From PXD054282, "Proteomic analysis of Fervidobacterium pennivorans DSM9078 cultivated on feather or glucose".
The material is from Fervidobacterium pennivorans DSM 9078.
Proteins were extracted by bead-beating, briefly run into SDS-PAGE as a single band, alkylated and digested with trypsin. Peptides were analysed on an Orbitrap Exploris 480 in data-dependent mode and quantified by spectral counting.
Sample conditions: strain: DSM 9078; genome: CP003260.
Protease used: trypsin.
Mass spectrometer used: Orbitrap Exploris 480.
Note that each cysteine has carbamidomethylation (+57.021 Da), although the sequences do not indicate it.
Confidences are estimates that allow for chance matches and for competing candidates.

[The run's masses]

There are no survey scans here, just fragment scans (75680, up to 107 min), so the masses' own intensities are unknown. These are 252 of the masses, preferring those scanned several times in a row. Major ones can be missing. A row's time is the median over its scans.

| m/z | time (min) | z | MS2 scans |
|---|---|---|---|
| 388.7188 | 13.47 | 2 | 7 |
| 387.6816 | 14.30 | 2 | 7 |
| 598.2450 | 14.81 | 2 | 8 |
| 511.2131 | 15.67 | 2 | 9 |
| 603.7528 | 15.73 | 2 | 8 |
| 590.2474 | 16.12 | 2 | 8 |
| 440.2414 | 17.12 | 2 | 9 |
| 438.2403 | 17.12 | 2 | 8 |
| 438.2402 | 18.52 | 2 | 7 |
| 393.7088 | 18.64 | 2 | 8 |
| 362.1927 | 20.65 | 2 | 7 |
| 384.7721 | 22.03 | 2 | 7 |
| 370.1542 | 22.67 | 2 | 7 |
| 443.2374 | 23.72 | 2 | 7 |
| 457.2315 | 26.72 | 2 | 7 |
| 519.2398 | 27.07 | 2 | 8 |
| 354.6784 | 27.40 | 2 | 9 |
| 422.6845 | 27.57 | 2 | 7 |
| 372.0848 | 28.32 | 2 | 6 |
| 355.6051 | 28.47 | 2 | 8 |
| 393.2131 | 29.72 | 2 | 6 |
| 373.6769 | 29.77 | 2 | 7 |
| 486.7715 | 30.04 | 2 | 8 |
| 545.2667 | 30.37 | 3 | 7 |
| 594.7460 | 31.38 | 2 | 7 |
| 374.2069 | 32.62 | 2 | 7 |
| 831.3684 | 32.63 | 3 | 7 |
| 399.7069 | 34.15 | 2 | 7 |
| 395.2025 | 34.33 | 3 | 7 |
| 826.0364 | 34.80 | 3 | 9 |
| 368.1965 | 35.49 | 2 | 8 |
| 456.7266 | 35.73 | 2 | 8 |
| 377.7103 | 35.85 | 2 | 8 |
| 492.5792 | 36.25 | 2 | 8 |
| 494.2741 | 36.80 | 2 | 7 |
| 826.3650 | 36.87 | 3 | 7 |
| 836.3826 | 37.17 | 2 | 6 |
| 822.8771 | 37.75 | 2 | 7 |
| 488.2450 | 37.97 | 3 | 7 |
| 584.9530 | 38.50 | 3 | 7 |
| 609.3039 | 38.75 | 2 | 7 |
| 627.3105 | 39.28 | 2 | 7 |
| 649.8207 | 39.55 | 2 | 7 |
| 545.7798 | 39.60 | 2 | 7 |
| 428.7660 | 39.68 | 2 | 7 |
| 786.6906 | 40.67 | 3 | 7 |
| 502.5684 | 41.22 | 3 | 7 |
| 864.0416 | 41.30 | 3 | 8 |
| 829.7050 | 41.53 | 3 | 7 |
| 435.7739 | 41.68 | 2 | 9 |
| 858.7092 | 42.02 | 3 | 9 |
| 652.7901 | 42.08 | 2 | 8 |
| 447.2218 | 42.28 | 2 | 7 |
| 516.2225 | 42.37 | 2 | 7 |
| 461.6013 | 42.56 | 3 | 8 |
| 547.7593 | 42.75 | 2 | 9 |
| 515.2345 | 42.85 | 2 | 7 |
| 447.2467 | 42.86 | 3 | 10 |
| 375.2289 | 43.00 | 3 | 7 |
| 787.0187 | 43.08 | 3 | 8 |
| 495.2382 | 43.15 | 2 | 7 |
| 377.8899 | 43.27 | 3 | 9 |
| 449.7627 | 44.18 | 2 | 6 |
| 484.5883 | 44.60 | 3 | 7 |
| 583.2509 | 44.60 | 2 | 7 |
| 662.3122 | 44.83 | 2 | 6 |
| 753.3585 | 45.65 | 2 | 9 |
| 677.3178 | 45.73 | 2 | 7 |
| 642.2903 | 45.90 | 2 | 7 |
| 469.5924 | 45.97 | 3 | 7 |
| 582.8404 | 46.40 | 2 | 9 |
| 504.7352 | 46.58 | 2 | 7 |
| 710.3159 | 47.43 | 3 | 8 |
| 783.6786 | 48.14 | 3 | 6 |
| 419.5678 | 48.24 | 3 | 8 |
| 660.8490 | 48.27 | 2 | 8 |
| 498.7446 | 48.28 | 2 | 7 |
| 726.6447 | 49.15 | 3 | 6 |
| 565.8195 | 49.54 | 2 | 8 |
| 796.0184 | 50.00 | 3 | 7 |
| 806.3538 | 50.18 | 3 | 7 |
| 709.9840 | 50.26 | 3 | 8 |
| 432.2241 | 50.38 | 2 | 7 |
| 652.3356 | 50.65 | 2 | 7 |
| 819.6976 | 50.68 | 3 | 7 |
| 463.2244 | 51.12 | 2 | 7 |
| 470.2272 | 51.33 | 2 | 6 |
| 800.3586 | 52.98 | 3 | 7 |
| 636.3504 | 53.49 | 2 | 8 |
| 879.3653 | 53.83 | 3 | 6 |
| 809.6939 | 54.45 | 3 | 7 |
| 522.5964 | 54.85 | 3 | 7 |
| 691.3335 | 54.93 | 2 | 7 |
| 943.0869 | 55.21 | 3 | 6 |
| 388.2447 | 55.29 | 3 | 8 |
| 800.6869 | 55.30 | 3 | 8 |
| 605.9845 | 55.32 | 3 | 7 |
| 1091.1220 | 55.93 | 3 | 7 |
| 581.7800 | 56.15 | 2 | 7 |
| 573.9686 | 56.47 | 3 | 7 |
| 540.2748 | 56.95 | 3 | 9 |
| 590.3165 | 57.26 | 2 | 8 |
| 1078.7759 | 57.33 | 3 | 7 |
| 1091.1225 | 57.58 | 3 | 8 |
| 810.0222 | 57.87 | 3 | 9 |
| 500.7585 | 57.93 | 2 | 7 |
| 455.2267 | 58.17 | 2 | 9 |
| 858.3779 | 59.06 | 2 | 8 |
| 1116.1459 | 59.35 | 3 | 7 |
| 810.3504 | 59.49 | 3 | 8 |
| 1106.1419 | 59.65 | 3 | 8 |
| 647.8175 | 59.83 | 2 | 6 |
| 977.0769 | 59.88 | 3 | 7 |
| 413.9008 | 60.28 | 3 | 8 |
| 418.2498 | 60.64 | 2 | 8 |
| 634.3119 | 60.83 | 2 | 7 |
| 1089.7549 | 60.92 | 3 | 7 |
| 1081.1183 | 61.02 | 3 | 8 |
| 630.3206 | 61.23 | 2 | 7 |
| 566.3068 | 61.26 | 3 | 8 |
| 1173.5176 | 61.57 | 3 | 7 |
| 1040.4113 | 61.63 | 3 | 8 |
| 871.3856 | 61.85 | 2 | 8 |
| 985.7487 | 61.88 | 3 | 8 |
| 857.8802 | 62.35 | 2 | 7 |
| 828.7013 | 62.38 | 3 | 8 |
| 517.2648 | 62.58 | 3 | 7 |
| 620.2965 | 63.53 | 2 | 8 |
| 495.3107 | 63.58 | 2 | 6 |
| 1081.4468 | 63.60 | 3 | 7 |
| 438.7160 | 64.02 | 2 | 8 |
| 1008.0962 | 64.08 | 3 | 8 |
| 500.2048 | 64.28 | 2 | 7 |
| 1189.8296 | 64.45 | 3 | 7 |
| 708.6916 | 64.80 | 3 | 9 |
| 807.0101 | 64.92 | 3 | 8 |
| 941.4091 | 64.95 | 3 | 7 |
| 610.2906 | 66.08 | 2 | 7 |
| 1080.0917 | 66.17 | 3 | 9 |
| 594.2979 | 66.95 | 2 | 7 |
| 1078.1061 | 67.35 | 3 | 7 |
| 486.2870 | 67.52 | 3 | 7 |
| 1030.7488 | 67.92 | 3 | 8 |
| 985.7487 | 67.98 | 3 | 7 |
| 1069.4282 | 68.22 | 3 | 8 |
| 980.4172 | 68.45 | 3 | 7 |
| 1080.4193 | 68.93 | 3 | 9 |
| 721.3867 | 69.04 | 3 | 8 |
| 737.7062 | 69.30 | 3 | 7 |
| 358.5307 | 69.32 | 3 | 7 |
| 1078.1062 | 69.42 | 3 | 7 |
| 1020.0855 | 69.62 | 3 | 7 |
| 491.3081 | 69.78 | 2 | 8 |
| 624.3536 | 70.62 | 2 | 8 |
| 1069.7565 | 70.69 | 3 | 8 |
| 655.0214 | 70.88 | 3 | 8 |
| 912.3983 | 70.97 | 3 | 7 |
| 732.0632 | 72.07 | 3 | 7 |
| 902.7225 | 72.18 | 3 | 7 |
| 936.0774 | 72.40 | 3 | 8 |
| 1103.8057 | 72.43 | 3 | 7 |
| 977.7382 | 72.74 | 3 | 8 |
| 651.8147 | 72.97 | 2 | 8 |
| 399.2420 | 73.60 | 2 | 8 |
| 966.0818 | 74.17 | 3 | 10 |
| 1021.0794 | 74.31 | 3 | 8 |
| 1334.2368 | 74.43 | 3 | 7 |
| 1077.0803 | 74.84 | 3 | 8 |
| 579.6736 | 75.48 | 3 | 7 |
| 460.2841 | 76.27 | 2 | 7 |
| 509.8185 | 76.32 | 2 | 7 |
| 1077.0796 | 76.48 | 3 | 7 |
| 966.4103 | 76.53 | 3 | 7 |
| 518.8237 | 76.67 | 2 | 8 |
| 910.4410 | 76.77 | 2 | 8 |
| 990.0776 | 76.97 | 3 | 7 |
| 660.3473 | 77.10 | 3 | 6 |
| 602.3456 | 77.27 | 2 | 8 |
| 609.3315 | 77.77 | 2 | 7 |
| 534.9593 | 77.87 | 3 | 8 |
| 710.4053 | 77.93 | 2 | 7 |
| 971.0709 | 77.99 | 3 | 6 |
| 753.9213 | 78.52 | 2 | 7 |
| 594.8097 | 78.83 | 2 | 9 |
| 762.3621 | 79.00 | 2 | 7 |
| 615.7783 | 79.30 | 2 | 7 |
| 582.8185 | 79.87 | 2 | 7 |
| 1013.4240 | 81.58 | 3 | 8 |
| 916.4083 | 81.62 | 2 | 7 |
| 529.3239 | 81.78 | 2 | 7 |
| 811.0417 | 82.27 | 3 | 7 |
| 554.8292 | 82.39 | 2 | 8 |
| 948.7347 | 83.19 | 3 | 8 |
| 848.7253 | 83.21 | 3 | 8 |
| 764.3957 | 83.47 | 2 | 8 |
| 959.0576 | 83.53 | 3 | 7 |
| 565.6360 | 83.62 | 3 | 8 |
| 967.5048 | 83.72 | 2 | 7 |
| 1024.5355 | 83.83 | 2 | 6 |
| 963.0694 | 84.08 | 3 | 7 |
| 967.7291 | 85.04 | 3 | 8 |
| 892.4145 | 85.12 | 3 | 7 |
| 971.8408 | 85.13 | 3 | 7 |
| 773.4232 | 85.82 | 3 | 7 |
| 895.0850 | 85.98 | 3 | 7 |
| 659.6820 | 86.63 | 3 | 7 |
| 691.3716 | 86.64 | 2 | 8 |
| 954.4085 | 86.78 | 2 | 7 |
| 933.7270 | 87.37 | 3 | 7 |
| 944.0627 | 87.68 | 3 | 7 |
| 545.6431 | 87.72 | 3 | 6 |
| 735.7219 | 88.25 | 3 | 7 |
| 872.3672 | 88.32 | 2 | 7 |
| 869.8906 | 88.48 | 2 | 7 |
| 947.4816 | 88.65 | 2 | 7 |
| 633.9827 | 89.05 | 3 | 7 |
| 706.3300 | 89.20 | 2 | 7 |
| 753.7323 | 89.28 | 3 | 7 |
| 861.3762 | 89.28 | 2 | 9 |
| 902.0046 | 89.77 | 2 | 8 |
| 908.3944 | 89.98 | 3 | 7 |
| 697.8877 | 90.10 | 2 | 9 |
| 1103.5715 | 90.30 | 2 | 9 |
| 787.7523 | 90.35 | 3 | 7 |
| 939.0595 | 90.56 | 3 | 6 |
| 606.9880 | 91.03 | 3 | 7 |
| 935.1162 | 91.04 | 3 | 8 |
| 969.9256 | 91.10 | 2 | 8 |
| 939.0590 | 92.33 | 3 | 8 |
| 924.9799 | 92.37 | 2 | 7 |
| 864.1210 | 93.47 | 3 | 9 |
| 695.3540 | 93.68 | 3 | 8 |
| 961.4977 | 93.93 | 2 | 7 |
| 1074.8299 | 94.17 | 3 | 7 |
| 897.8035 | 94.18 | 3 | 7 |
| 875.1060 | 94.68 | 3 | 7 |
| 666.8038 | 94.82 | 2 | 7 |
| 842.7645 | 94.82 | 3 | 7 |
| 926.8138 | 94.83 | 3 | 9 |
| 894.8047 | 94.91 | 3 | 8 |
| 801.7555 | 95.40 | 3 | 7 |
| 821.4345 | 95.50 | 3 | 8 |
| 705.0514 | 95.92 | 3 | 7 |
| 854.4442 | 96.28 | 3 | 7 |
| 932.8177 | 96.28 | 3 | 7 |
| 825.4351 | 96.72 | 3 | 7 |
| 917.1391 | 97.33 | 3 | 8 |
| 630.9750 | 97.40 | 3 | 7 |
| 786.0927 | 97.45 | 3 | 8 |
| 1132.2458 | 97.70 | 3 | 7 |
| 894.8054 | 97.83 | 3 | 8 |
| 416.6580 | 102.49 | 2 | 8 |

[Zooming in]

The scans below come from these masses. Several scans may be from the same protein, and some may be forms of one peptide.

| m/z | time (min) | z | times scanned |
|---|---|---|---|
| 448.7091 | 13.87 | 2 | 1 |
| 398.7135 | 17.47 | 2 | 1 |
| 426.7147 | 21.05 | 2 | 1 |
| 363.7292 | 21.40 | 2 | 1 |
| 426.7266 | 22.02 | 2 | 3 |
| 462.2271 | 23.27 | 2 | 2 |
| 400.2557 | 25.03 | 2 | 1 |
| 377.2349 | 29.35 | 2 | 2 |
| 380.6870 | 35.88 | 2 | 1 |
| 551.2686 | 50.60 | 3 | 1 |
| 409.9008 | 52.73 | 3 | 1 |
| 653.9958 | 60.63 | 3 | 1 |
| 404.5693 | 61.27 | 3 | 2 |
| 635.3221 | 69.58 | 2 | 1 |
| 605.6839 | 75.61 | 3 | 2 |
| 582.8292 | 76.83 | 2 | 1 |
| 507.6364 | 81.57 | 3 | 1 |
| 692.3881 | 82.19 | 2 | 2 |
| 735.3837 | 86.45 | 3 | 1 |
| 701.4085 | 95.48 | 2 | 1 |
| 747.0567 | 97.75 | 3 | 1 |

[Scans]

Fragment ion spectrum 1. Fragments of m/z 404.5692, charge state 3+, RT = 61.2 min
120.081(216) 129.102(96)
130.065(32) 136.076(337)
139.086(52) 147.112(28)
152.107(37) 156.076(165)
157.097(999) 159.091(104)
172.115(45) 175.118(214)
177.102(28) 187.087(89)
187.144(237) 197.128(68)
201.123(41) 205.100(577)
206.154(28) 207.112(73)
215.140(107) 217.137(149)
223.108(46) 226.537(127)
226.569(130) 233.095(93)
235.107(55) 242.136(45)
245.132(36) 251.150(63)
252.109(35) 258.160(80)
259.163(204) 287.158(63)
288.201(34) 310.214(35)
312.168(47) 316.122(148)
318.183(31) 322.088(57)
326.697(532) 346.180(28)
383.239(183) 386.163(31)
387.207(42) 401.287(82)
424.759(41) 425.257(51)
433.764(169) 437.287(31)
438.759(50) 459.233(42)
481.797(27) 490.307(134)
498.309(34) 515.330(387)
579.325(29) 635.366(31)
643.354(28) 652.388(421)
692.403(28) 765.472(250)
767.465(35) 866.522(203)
Peptide matches:
1) TMLTLHNLIR [0.99]
Marked peaks: 175.118 -> y1, 187.144 -> int(LT-28), 197.128 -> int(LT-18), 205.100 -> a2, 215.140 -> int(LT), 217.137 -> int(ML-28), 233.095 -> b2, 245.132 -> int(ML), 251.150 -> int(LH), 252.109 -> int(HN), 288.201 -> y2, 318.183 -> a3, 326.697 -> y5^2, 346.180 -> b3, 383.239 -> y6^2, 401.287 -> y3, 424.759 -> y7-18^2, 433.764 -> y7^2, 481.797 -> y8-17^2, 490.307 -> y8^2, 515.330 -> y4, 635.366 -> y5-17, 652.388 -> y5, 765.472 -> y6, 866.522 -> y7

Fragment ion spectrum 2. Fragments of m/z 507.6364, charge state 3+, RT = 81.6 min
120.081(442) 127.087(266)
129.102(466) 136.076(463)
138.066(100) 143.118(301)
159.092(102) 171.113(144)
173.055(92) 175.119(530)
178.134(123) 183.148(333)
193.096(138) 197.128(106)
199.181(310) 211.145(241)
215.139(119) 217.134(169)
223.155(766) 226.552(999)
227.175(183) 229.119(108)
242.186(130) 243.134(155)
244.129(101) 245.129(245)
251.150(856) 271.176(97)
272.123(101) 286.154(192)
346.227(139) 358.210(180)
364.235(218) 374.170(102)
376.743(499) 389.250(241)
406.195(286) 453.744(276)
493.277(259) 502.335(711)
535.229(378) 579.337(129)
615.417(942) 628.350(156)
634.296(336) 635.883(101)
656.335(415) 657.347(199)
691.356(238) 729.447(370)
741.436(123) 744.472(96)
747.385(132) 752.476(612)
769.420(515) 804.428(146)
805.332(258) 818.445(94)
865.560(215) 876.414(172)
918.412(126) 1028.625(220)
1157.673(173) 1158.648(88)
Peptide matches:
1) HLIEYLHLLTLR [0.99]
Marked peaks: 136.076 -> immonium Y, 175.119 -> y1, 197.128 -> int(LT-18), 199.181 -> int(LI-28), 215.139 -> int(LT), 223.155 -> a2, 227.175 -> int(LI), 243.134 -> int(IE), 251.150 -> b2, 271.176 -> y2-17, 346.227 -> b3-18, 364.235 -> b3, 376.743 -> y6^2, 389.250 -> y3, 406.195 -> int(IEY), 453.744 -> b7^2, 493.277 -> b4, 502.335 -> y4, 579.337 -> y9^2, 615.417 -> y5, 635.883 -> y10^2, 656.335 -> b5, 752.476 -> y6, 769.420 -> b6, 865.560 -> y7, 1028.625 -> y8, 1157.673 -> y9

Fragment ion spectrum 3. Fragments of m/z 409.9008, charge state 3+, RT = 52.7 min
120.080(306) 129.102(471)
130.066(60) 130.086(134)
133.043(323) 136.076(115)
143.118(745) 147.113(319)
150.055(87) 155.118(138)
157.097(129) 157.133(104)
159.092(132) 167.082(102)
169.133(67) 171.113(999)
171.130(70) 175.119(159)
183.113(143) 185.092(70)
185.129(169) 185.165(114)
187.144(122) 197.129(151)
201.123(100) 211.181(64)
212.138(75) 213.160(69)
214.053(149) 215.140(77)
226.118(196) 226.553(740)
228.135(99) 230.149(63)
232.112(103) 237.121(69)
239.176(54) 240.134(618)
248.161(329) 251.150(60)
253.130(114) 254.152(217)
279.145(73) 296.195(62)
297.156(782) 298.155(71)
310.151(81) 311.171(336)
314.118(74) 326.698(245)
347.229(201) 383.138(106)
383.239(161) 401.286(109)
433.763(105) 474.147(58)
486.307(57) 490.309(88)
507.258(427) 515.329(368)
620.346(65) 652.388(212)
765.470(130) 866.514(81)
Against scan 1, the neutral mass is about 15.99 Da heavier. The peaks in common include that scan's y4, y5, y5^2, y6, y6^2, y7, y7^2 and y8^2.
Peptide matches:
1) TM(ox)LTLHNLIR [0.90]
Marked peaks: 175.119 -> y1, 185.092 -> b2-64, 326.698 -> y5^2, 383.239 -> y6^2, 401.286 -> y3, 433.763 -> y7^2, 490.309 -> y8^2, 515.329 -> y4, 652.388 -> y5, 765.470 -> y6, 866.514 -> y7

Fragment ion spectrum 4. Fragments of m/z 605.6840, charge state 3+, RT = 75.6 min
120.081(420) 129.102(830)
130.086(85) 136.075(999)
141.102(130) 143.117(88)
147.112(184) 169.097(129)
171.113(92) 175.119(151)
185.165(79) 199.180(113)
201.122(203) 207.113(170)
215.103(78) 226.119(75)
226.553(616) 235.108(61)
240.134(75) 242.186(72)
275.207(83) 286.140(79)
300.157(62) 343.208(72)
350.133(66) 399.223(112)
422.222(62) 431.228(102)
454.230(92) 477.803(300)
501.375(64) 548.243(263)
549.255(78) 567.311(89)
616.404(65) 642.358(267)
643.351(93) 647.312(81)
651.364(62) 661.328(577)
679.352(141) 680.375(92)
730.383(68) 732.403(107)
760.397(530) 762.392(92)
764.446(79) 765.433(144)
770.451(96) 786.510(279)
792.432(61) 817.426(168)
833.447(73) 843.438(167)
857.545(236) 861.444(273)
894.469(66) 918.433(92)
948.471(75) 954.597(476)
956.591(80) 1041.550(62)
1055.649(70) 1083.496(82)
Peptide matches:
1) ERFDLVTPAGLDLLKK [0.99]
Marked peaks: 120.081 -> immonium F, 129.102 -> y1-18, 130.086 -> y1-17, 147.112 -> y1, 226.119 -> int(PAG), 275.207 -> y2, 286.140 -> int(GLD), 399.223 -> int(GLDL), 422.222 -> b7-18^2, 431.228 -> b7^2, 454.230 -> int(PAGLD), 477.803 -> y9^2, 501.375 -> y4, 548.243 -> b4, 567.311 -> int(PAGLDL), 616.404 -> y5, 661.328 -> b5, 732.403 -> a6, 760.397 -> b6, 786.510 -> y7, 833.447 -> a7, 843.438 -> b7-18, 857.545 -> y8, 861.444 -> b7, 954.597 -> y9, 1055.649 -> y10

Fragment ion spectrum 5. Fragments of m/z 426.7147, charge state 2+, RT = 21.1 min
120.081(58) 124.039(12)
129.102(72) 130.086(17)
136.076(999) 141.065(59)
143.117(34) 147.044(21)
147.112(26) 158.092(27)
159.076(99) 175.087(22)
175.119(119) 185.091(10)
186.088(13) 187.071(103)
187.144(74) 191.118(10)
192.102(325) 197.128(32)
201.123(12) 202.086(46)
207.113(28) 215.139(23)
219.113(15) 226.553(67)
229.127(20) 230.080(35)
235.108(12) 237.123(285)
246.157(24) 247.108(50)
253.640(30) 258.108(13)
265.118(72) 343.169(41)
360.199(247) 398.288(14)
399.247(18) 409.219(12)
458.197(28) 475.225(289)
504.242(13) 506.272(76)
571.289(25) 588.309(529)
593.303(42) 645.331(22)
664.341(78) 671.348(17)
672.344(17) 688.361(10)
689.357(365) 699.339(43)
Peptide matches:
1) YTIDNAR [0.98]
Marked peaks: 136.076 -> immonium Y, 158.092 -> y1-17, 175.119 -> y1, 186.088 -> int(NA), 187.144 -> int(TI-28), 197.128 -> int(TI-18), 215.139 -> int(TI), 229.127 -> y2-17, 237.123 -> a2, 246.157 -> y2, 247.108 -> b2-18, 265.118 -> b2, 343.169 -> y3-17, 360.199 -> y3, 458.197 -> y4-17, 475.225 -> y4, 588.309 -> y5, 671.348 -> y6-18, 689.357 -> y6

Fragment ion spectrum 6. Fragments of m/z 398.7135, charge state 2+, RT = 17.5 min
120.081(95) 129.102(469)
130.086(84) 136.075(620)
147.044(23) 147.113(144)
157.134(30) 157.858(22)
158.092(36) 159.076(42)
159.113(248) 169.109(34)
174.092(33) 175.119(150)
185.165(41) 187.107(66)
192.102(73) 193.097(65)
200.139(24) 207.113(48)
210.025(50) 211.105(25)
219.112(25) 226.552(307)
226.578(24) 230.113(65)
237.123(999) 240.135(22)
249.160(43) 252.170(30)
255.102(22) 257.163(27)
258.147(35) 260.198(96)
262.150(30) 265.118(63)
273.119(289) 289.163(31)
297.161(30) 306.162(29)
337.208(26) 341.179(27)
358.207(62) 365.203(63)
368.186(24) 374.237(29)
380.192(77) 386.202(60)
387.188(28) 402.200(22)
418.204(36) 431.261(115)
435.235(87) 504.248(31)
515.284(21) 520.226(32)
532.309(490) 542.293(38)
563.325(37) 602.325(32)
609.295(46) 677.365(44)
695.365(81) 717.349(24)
Peptide matches:
1) TYTGNIK [0.99]
Marked peaks: 129.102 -> y1-18, 130.086 -> y1-17, 136.075 -> immonium Y, 147.113 -> y1, 159.076 -> int(TG), 237.123 -> a2, 258.147 -> y5-17^2, 260.198 -> y2, 265.118 -> b2, 273.119 -> int(TGN), 374.237 -> y3, 386.202 -> int(TGNI), 431.261 -> y4, 515.284 -> y5-17, 532.309 -> y5, 677.365 -> y6-18, 695.365 -> y6

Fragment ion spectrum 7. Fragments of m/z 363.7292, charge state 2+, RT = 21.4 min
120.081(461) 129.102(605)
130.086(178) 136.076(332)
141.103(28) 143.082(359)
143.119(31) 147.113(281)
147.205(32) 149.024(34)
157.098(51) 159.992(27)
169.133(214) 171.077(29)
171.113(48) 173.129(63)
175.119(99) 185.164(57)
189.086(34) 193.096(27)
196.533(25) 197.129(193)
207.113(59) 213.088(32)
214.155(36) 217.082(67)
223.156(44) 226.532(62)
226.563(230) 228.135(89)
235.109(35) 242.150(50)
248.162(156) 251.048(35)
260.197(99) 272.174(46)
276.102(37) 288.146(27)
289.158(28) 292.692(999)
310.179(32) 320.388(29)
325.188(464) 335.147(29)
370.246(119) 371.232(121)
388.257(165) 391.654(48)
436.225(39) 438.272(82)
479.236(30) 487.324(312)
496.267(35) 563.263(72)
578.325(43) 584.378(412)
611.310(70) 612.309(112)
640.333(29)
Peptide matches:
1) AAPVQIK [0.99]
Marked peaks: 129.102 -> y1-18, 130.086 -> y1-17, 143.082 -> b2, 147.113 -> y1, 260.197 -> y2, 292.692 -> y5^2, 325.188 -> int(PVQ), 370.246 -> y3-18, 371.232 -> y3-17, 388.257 -> y3, 438.272 -> int(PVQI), 487.324 -> y4, 584.378 -> y5

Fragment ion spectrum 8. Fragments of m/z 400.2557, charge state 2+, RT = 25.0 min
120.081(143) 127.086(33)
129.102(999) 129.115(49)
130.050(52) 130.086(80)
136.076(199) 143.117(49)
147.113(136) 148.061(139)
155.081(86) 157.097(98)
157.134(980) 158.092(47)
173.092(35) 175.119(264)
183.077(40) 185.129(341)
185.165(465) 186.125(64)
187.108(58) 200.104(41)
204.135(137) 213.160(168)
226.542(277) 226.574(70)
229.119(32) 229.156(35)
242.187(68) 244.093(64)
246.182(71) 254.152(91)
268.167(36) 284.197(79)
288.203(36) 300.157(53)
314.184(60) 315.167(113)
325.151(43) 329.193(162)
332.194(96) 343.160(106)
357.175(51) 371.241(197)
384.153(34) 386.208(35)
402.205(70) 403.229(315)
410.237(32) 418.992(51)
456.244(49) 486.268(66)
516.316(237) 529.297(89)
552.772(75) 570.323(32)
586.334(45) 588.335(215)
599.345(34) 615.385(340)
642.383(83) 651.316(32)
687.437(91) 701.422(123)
Peptide matches:
1) AIVIAQGK [0.99]
Marked peaks: 129.102 -> y1-18, 130.086 -> y1-17, 147.113 -> y1, 157.134 -> a2, 185.129 -> b2, 186.125 -> y2-18, 187.108 -> y2-17, 204.135 -> y2, 284.197 -> b3, 314.184 -> y3-18, 315.167 -> y3-17, 332.194 -> y3, 386.208 -> y4-17, 403.229 -> y4, 516.316 -> y5, 615.385 -> y6

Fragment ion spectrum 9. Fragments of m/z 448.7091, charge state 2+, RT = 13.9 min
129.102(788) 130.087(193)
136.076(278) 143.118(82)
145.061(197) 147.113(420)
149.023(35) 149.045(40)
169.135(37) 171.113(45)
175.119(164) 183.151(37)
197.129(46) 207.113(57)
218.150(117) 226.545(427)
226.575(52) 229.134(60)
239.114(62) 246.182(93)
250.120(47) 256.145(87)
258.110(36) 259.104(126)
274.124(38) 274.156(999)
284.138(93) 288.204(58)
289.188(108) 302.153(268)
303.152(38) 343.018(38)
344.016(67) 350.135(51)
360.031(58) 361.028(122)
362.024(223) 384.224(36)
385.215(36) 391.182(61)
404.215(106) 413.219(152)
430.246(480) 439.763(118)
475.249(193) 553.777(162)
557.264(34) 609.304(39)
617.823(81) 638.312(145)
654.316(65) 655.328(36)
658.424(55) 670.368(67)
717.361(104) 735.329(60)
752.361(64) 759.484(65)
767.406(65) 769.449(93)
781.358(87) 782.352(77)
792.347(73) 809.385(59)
Peptide matches:
1) SGNYADAAK [0.99]
Marked peaks: 129.102 -> y1-18, 130.087 -> y1-17, 136.076 -> immonium Y, 145.061 -> b2, 147.113 -> y1, 218.150 -> y2, 258.110 -> int(ADA), 259.104 -> b3, 289.188 -> y3, 350.135 -> int(YAD), 404.215 -> y4, 475.249 -> y5, 638.312 -> y6, 735.329 -> y7-17, 752.361 -> y7, 792.347 -> y8-17, 809.385 -> y8

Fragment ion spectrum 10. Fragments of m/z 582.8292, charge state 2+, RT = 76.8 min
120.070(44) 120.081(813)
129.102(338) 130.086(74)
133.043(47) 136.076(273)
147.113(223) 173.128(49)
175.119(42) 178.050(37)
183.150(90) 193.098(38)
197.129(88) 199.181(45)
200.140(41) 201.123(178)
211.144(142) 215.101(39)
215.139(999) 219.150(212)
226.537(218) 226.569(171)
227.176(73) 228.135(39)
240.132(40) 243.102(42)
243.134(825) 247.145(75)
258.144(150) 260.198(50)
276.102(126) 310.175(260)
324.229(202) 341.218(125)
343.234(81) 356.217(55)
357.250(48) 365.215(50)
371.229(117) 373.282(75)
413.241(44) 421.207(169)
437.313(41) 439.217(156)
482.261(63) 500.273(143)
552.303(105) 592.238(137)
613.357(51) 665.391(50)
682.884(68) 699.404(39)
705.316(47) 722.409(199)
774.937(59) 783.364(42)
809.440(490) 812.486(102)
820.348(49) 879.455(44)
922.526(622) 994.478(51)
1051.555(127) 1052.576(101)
Peptide matches:
1) LELSGLIEYK [0.99]
Marked peaks: 129.102 -> y1-18, 130.086 -> y1-17, 136.076 -> immonium Y, 147.113 -> y1, 173.128 -> int(LS-28), 199.181 -> int(LI-28), 201.123 -> int(LS), 215.139 -> a2, 227.176 -> int(LI), 240.132 -> int(LSG-18), 243.134 -> b2, 258.144 -> int(LSG), 310.175 -> y2, 356.217 -> b3, 371.229 -> int(LSGL), 413.241 -> int(GLIE), 421.207 -> y3-18, 439.217 -> y3, 482.261 -> b5-18, 500.273 -> b5, 552.303 -> y4, 613.357 -> b6, 665.391 -> y5, 722.409 -> y6, 809.440 -> y7, 922.526 -> y8, 1051.555 -> y9

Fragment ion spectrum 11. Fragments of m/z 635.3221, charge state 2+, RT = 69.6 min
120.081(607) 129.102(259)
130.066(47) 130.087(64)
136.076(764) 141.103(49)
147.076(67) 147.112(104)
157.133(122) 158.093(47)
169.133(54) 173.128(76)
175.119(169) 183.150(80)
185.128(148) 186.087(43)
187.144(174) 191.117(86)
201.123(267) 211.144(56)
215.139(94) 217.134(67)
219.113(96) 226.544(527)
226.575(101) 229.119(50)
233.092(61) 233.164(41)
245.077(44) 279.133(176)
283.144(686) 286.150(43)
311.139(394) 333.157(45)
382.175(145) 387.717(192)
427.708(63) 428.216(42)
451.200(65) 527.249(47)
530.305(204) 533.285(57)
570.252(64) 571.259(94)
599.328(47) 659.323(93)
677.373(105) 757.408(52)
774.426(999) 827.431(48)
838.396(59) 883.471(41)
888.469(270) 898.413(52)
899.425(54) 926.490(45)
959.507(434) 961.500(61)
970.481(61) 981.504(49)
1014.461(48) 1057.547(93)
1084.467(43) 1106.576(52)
Peptide matches:
1) YFANPFGAVQR [0.99]
Marked peaks: 120.081 -> immonium F, 136.076 -> immonium Y, 158.093 -> y1-17, 175.119 -> y1, 186.087 -> int(AN), 191.117 -> int(FA-28), 219.113 -> int(FA), 283.144 -> a2, 286.150 -> y2-17, 311.139 -> b2, 333.157 -> int(FAN), 382.175 -> b3, 387.717 -> y7^2, 530.305 -> y5, 677.373 -> y6, 774.426 -> y7, 888.469 -> y8, 959.507 -> y9, 1106.576 -> y10

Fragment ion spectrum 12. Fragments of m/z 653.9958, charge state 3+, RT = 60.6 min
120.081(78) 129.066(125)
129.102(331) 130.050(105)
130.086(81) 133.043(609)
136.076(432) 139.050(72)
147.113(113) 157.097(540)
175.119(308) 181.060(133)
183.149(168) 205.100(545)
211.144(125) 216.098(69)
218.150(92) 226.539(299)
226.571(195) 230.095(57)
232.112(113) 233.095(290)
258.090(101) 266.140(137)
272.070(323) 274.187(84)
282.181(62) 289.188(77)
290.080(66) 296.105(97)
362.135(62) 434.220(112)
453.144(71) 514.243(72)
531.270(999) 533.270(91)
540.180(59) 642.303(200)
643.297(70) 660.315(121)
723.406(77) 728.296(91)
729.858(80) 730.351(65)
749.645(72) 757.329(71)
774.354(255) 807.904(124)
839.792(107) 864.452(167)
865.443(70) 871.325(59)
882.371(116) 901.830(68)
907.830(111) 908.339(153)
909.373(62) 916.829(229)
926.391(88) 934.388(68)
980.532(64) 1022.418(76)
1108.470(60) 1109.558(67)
Peptide matches:
1) TMLGVEGYEKEGTYLAAK [0.90]
Marked peaks: 129.102 -> y1-18, 130.086 -> y1-17, 136.076 -> immonium Y, 147.113 -> y1, 205.100 -> a2, 218.150 -> y2, 233.095 -> b2, 289.188 -> y3, 723.406 -> y7, 729.858 -> y13^2, 807.904 -> y15^2, 864.452 -> y16^2, 980.532 -> y9

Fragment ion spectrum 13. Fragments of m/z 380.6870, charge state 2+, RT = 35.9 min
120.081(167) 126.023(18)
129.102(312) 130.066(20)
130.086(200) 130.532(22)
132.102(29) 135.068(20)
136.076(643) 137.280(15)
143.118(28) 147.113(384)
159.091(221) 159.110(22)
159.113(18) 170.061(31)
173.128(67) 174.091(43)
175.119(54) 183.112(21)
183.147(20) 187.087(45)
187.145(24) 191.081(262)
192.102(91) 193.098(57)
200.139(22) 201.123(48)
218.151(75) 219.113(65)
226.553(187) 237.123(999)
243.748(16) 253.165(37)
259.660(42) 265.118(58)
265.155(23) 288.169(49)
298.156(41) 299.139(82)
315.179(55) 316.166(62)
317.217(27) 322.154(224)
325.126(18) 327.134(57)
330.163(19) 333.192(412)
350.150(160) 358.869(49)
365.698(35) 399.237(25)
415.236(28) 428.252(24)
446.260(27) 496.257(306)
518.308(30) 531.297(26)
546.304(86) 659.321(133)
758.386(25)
Peptide matches: unknown

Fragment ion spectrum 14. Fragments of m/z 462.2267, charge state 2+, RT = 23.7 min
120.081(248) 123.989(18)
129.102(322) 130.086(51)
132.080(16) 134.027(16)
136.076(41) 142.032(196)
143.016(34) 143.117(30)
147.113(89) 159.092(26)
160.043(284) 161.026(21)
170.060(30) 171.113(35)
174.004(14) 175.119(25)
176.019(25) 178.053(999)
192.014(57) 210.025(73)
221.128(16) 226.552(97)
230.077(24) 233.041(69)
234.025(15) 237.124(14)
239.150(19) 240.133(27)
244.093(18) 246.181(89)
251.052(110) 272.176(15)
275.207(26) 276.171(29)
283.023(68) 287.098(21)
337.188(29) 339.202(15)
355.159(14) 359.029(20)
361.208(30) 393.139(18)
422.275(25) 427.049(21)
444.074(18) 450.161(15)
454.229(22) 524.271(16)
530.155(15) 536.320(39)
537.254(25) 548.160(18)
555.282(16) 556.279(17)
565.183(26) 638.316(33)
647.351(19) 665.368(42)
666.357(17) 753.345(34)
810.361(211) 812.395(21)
Peptide matches:
1) IGDNYDVK [0.99]
Marked peaks: 129.102 -> y1-18, 130.086 -> y1-17, 136.076 -> immonium Y, 143.117 -> a2, 147.113 -> y1, 171.113 -> b2, 246.181 -> y2, 361.208 -> y3, 524.271 -> y4, 638.316 -> y5, 753.345 -> y6, 810.361 -> y7

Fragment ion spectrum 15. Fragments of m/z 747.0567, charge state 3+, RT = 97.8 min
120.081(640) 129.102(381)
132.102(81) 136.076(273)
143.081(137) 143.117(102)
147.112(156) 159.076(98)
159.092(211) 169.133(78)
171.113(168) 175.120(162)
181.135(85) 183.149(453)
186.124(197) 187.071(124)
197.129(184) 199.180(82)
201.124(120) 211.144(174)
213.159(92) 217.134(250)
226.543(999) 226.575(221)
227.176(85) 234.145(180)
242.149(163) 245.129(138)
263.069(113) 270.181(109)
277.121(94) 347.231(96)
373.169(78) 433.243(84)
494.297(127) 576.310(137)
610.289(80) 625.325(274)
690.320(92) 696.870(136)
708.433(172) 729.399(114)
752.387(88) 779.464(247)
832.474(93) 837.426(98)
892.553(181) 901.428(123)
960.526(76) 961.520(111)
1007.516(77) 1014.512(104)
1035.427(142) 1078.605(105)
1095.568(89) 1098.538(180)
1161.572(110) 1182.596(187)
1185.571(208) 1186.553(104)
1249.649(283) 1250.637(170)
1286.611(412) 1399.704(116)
Peptide matches:
1) AAVAEKSDEIM(ox)DALATIFLSK [0.99]
Marked peaks: 120.081 -> immonium F, 129.102 -> y1-18, 143.081 -> b2, 147.112 -> y1, 234.145 -> y2, 242.149 -> b3, 347.231 -> y3, 433.243 -> int(ATIF), 494.297 -> y4, 708.433 -> y6, 779.464 -> y7, 892.553 -> y8, 901.428 -> b9, 1014.512 -> b10, 1078.605 -> y10

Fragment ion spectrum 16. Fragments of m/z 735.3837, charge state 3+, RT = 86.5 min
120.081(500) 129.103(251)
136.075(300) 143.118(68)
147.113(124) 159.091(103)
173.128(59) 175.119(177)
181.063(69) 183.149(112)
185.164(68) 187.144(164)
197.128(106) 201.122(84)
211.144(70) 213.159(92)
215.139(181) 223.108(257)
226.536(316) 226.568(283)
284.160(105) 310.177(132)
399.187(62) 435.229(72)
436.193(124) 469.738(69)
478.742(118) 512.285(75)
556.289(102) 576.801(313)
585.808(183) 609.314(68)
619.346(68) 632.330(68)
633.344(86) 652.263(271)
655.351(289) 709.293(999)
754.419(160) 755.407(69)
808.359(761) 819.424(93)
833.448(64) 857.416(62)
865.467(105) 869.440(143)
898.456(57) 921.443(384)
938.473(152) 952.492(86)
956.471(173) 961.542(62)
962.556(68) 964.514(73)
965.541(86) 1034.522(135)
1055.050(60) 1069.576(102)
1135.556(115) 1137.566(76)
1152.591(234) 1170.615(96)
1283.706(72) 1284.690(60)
Peptide matches:
1) GGRDVAVVDSLTLLVGSETCR [0.99]
Marked peaks: 173.128 -> int(SL-28), 175.119 -> y1, 185.164 -> int(LV-28), 187.144 -> int(LT-28), 197.128 -> int(LT-18), 201.122 -> int(SL), 213.159 -> int(LV), 215.139 -> int(LT), 435.229 -> b9^2, 436.193 -> y3, 469.738 -> b10-18^2, 478.742 -> b10^2, 556.289 -> b6, 576.801 -> b12-18^2, 585.808 -> b12^2, 633.344 -> b13-18^2, 652.263 -> y5, 655.351 -> b7, 709.293 -> y6, 754.419 -> b8, 808.359 -> y7, 869.440 -> b9, 921.443 -> y8, 938.473 -> b10-18, 956.471 -> b10, 1034.522 -> y9, 1069.576 -> b11, 1135.556 -> y10, 1152.591 -> b12-18, 1170.615 -> b12, 1283.706 -> b13

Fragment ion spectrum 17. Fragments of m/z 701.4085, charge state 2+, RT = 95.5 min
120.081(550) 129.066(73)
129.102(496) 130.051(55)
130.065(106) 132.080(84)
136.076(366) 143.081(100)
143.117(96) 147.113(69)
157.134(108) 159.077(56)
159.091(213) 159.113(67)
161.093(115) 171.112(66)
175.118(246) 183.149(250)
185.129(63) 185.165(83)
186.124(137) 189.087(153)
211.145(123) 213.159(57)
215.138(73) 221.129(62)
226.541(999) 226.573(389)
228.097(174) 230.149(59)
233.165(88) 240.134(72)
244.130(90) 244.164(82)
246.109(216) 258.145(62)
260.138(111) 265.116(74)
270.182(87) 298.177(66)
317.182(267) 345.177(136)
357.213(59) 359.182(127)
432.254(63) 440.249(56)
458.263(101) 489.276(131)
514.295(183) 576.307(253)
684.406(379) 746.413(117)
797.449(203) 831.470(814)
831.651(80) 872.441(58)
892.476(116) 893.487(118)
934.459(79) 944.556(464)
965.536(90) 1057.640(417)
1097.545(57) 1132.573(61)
Peptide matches:
1) TSGVLIFGLPIER [0.99]
Marked peaks: 120.081 -> immonium F, 161.093 -> a2, 175.118 -> y1, 189.087 -> b2, 228.097 -> b3-18, 244.130 -> int(SGV), 246.109 -> b3, 270.182 -> int(GVL), 317.182 -> a4, 345.177 -> b4, 357.213 -> int(SGVL), 440.249 -> b5-18, 458.263 -> b5, 514.295 -> y4, 684.406 -> y6, 831.470 -> y7, 944.556 -> y8, 1057.640 -> y9

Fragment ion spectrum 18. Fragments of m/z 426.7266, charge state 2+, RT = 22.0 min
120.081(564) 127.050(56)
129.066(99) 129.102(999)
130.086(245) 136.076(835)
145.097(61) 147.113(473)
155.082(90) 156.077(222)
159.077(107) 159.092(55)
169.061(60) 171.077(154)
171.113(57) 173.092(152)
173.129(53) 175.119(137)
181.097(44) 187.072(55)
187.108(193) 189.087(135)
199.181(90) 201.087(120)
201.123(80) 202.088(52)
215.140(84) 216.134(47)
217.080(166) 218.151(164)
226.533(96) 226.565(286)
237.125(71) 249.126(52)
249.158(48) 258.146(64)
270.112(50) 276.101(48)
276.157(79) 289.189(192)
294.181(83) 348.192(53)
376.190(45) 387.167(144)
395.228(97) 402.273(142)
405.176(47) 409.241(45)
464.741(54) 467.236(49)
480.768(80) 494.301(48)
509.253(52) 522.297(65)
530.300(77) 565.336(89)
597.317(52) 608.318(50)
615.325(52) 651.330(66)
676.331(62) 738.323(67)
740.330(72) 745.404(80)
Against scan 12, the neutral mass is about 1107.53 Da lighter. The peaks in common include that scan's y1, y2 and y3.
Peptide matches:
1) EGTYLAAK [0.99]
Marked peaks: 129.102 -> y1-18, 130.086 -> y1-17, 136.076 -> immonium Y, 147.113 -> y1, 159.077 -> a2, 169.061 -> b2-18, 187.072 -> b2, 201.123 -> y2-17, 218.151 -> y2, 270.112 -> b3-18, 289.189 -> y3, 348.192 -> int(YLA), 402.273 -> y4, 565.336 -> y5

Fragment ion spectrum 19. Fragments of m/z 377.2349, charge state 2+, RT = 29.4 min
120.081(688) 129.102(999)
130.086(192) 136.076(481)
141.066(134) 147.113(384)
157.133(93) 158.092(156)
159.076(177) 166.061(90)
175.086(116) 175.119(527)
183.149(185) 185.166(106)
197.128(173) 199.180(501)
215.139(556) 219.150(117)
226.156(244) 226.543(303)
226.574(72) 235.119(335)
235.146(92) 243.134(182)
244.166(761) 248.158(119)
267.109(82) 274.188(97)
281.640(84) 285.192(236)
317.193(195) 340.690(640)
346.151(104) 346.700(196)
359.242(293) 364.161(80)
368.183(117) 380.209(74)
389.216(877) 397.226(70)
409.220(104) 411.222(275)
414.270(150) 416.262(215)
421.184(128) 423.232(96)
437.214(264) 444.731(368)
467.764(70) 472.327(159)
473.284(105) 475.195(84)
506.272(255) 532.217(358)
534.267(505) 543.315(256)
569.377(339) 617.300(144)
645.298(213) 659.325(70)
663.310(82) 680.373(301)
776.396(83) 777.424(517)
Peptide matches: unidentified
Several fragments fit a peptide of similar m/z: IIEPHEGLPK [z=3] - 147.113 -> y1, 244.166 -> y2, 414.270 -> y4, 543.315 -> y5, 680.373 -> y6, 776.396 -> b7, 777.424 -> y7

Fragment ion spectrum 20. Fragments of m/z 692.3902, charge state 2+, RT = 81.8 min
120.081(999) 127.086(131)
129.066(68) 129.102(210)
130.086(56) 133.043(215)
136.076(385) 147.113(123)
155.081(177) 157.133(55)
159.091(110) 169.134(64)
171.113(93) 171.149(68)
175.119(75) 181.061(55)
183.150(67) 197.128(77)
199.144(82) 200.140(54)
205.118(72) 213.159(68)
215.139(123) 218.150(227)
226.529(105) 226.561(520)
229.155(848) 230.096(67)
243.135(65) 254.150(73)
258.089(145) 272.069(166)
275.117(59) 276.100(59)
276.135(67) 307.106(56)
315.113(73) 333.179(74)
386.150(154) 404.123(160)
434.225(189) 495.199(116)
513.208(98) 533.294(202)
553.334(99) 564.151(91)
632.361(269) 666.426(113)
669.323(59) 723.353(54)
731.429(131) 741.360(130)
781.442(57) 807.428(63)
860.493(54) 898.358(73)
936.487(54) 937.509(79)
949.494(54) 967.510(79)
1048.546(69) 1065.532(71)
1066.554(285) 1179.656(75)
Peptide matches: unknown

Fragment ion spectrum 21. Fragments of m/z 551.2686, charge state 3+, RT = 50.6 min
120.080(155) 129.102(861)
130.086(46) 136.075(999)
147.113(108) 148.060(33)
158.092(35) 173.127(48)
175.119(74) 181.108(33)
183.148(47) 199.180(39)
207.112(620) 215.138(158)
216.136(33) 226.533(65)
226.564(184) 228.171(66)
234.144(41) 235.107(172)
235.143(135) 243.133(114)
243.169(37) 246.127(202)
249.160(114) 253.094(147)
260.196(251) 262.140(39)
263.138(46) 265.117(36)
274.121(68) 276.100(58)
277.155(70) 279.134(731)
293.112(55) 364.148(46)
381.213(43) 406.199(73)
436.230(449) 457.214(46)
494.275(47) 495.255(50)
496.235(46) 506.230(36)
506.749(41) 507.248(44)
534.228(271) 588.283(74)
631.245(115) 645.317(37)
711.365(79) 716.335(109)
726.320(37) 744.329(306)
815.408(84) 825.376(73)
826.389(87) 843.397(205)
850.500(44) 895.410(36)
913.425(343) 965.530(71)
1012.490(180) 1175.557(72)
Peptide matches:
1) AYELYVSDSKDFSK [0.99]
Marked peaks: 120.080 -> immonium F, 129.102 -> y1-18, 130.086 -> y1-17, 136.075 -> immonium Y, 147.113 -> y1, 207.112 -> a2, 216.136 -> y2-18, 234.144 -> y2, 235.107 -> b2, 364.148 -> b3, 381.213 -> y3, 457.214 -> y8^2, 496.235 -> y4, 506.749 -> y9^2, 507.248 -> y9^2+i, 588.283 -> y10^2, 711.365 -> y6, 744.329 -> b13-18^2, 826.389 -> b7, 895.410 -> y8-18, 913.425 -> y8, 1012.490 -> y9, 1175.557 -> y10

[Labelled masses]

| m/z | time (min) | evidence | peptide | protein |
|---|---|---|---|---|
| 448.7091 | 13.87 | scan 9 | SGNYADAAK | Tetratricopeptide repeat protein (H9UBW6) |
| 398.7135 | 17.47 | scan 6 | TYTGNIK | Hydrolase of alpha/beta superfamily (H9UAB9) |
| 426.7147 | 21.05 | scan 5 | YTIDNAR | Phosphoenolpyruvate carboxykinase (H9UC35) |
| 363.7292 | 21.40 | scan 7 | AAPVQIK | Flagellar protein FliL (H9U9K6) |
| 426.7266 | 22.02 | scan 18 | EGTYLAAK | Phosphoenolpyruvate carboxykinase (H9UC35) |
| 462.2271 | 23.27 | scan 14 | IGDNYDVK | Phosphoenolpyruvate carboxykinase (H9UC35) |
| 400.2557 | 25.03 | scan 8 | AIVIAQGK | Flagellar protein FliL (H9U9K6) |
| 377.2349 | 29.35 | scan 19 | not assigned | - |
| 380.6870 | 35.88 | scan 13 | not assigned | - |
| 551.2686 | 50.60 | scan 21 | AYELYVSDSKDFSK | Tetratricopeptide repeat protein (H9UBW6) |
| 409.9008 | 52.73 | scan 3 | TM(ox)LTLHNLIR | Phosphoenolpyruvate carboxykinase (H9UC35) |
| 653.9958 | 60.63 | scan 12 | TMLGVEGYEKEGTYLAAK | Phosphoenolpyruvate carboxykinase (H9UC35) |
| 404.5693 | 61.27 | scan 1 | TMLTLHNLIR | Phosphoenolpyruvate carboxykinase (H9UC35) |
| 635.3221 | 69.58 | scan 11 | YFANPFGAVQR | Phosphoenolpyruvate carboxykinase (H9UC35) |
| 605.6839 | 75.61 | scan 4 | ERFDLVTPAGLDLLKK | Flagellar protein FliL (H9U9K6) |
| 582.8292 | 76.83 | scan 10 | LELSGLIEYK | Hydrolase of alpha/beta superfamily (H9UAB9) |
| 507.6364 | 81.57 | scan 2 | HLIEYLHLLTLR | Phosphoenolpyruvate carboxykinase (H9UC35) |
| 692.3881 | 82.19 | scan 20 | not assigned | - |
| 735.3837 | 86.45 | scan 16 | GGRDVAVVDSLTLLVGSETCR | Flagellar protein FliL (H9U9K6) |
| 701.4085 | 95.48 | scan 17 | TSGVLIFGLPIER | Phosphoenolpyruvate carboxykinase (H9UC35) |
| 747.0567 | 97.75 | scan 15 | AAVAEKSDEIM(ox)DALATIFLSK | Flagellar protein FliL (H9U9K6) |

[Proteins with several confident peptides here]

- Scans 1, 2, 3, 5, 11, 12, 14, 17 and 18: 8 peptides of Phosphoenolpyruvate carboxykinase (Ferpe_0968, H9UC35). These scans cover residues 52-71, 112-118, 274-286, 325-334, 510-520 and 547-564 of its 573 residues.
- Scans 4, 7, 8, 15 and 16: 5 peptides of Flagellar protein FliL (Ferpe_0037, H9U9K6). These scans cover residues 59-73 and 81-138 of its 173 residues.
- Scans 6 and 10: 2 peptides of Hydrolase of alpha/beta superfamily (Ferpe_0321, H9UAB9). These scans cover residues 78-87 and 139-145 of its 392 residues.
- Scans 9 and 21: 2 peptides of Tetratricopeptide repeat protein (Ferpe_0897, H9UBW6). These scans cover residues 41-54 and 89-97 of its 178 residues.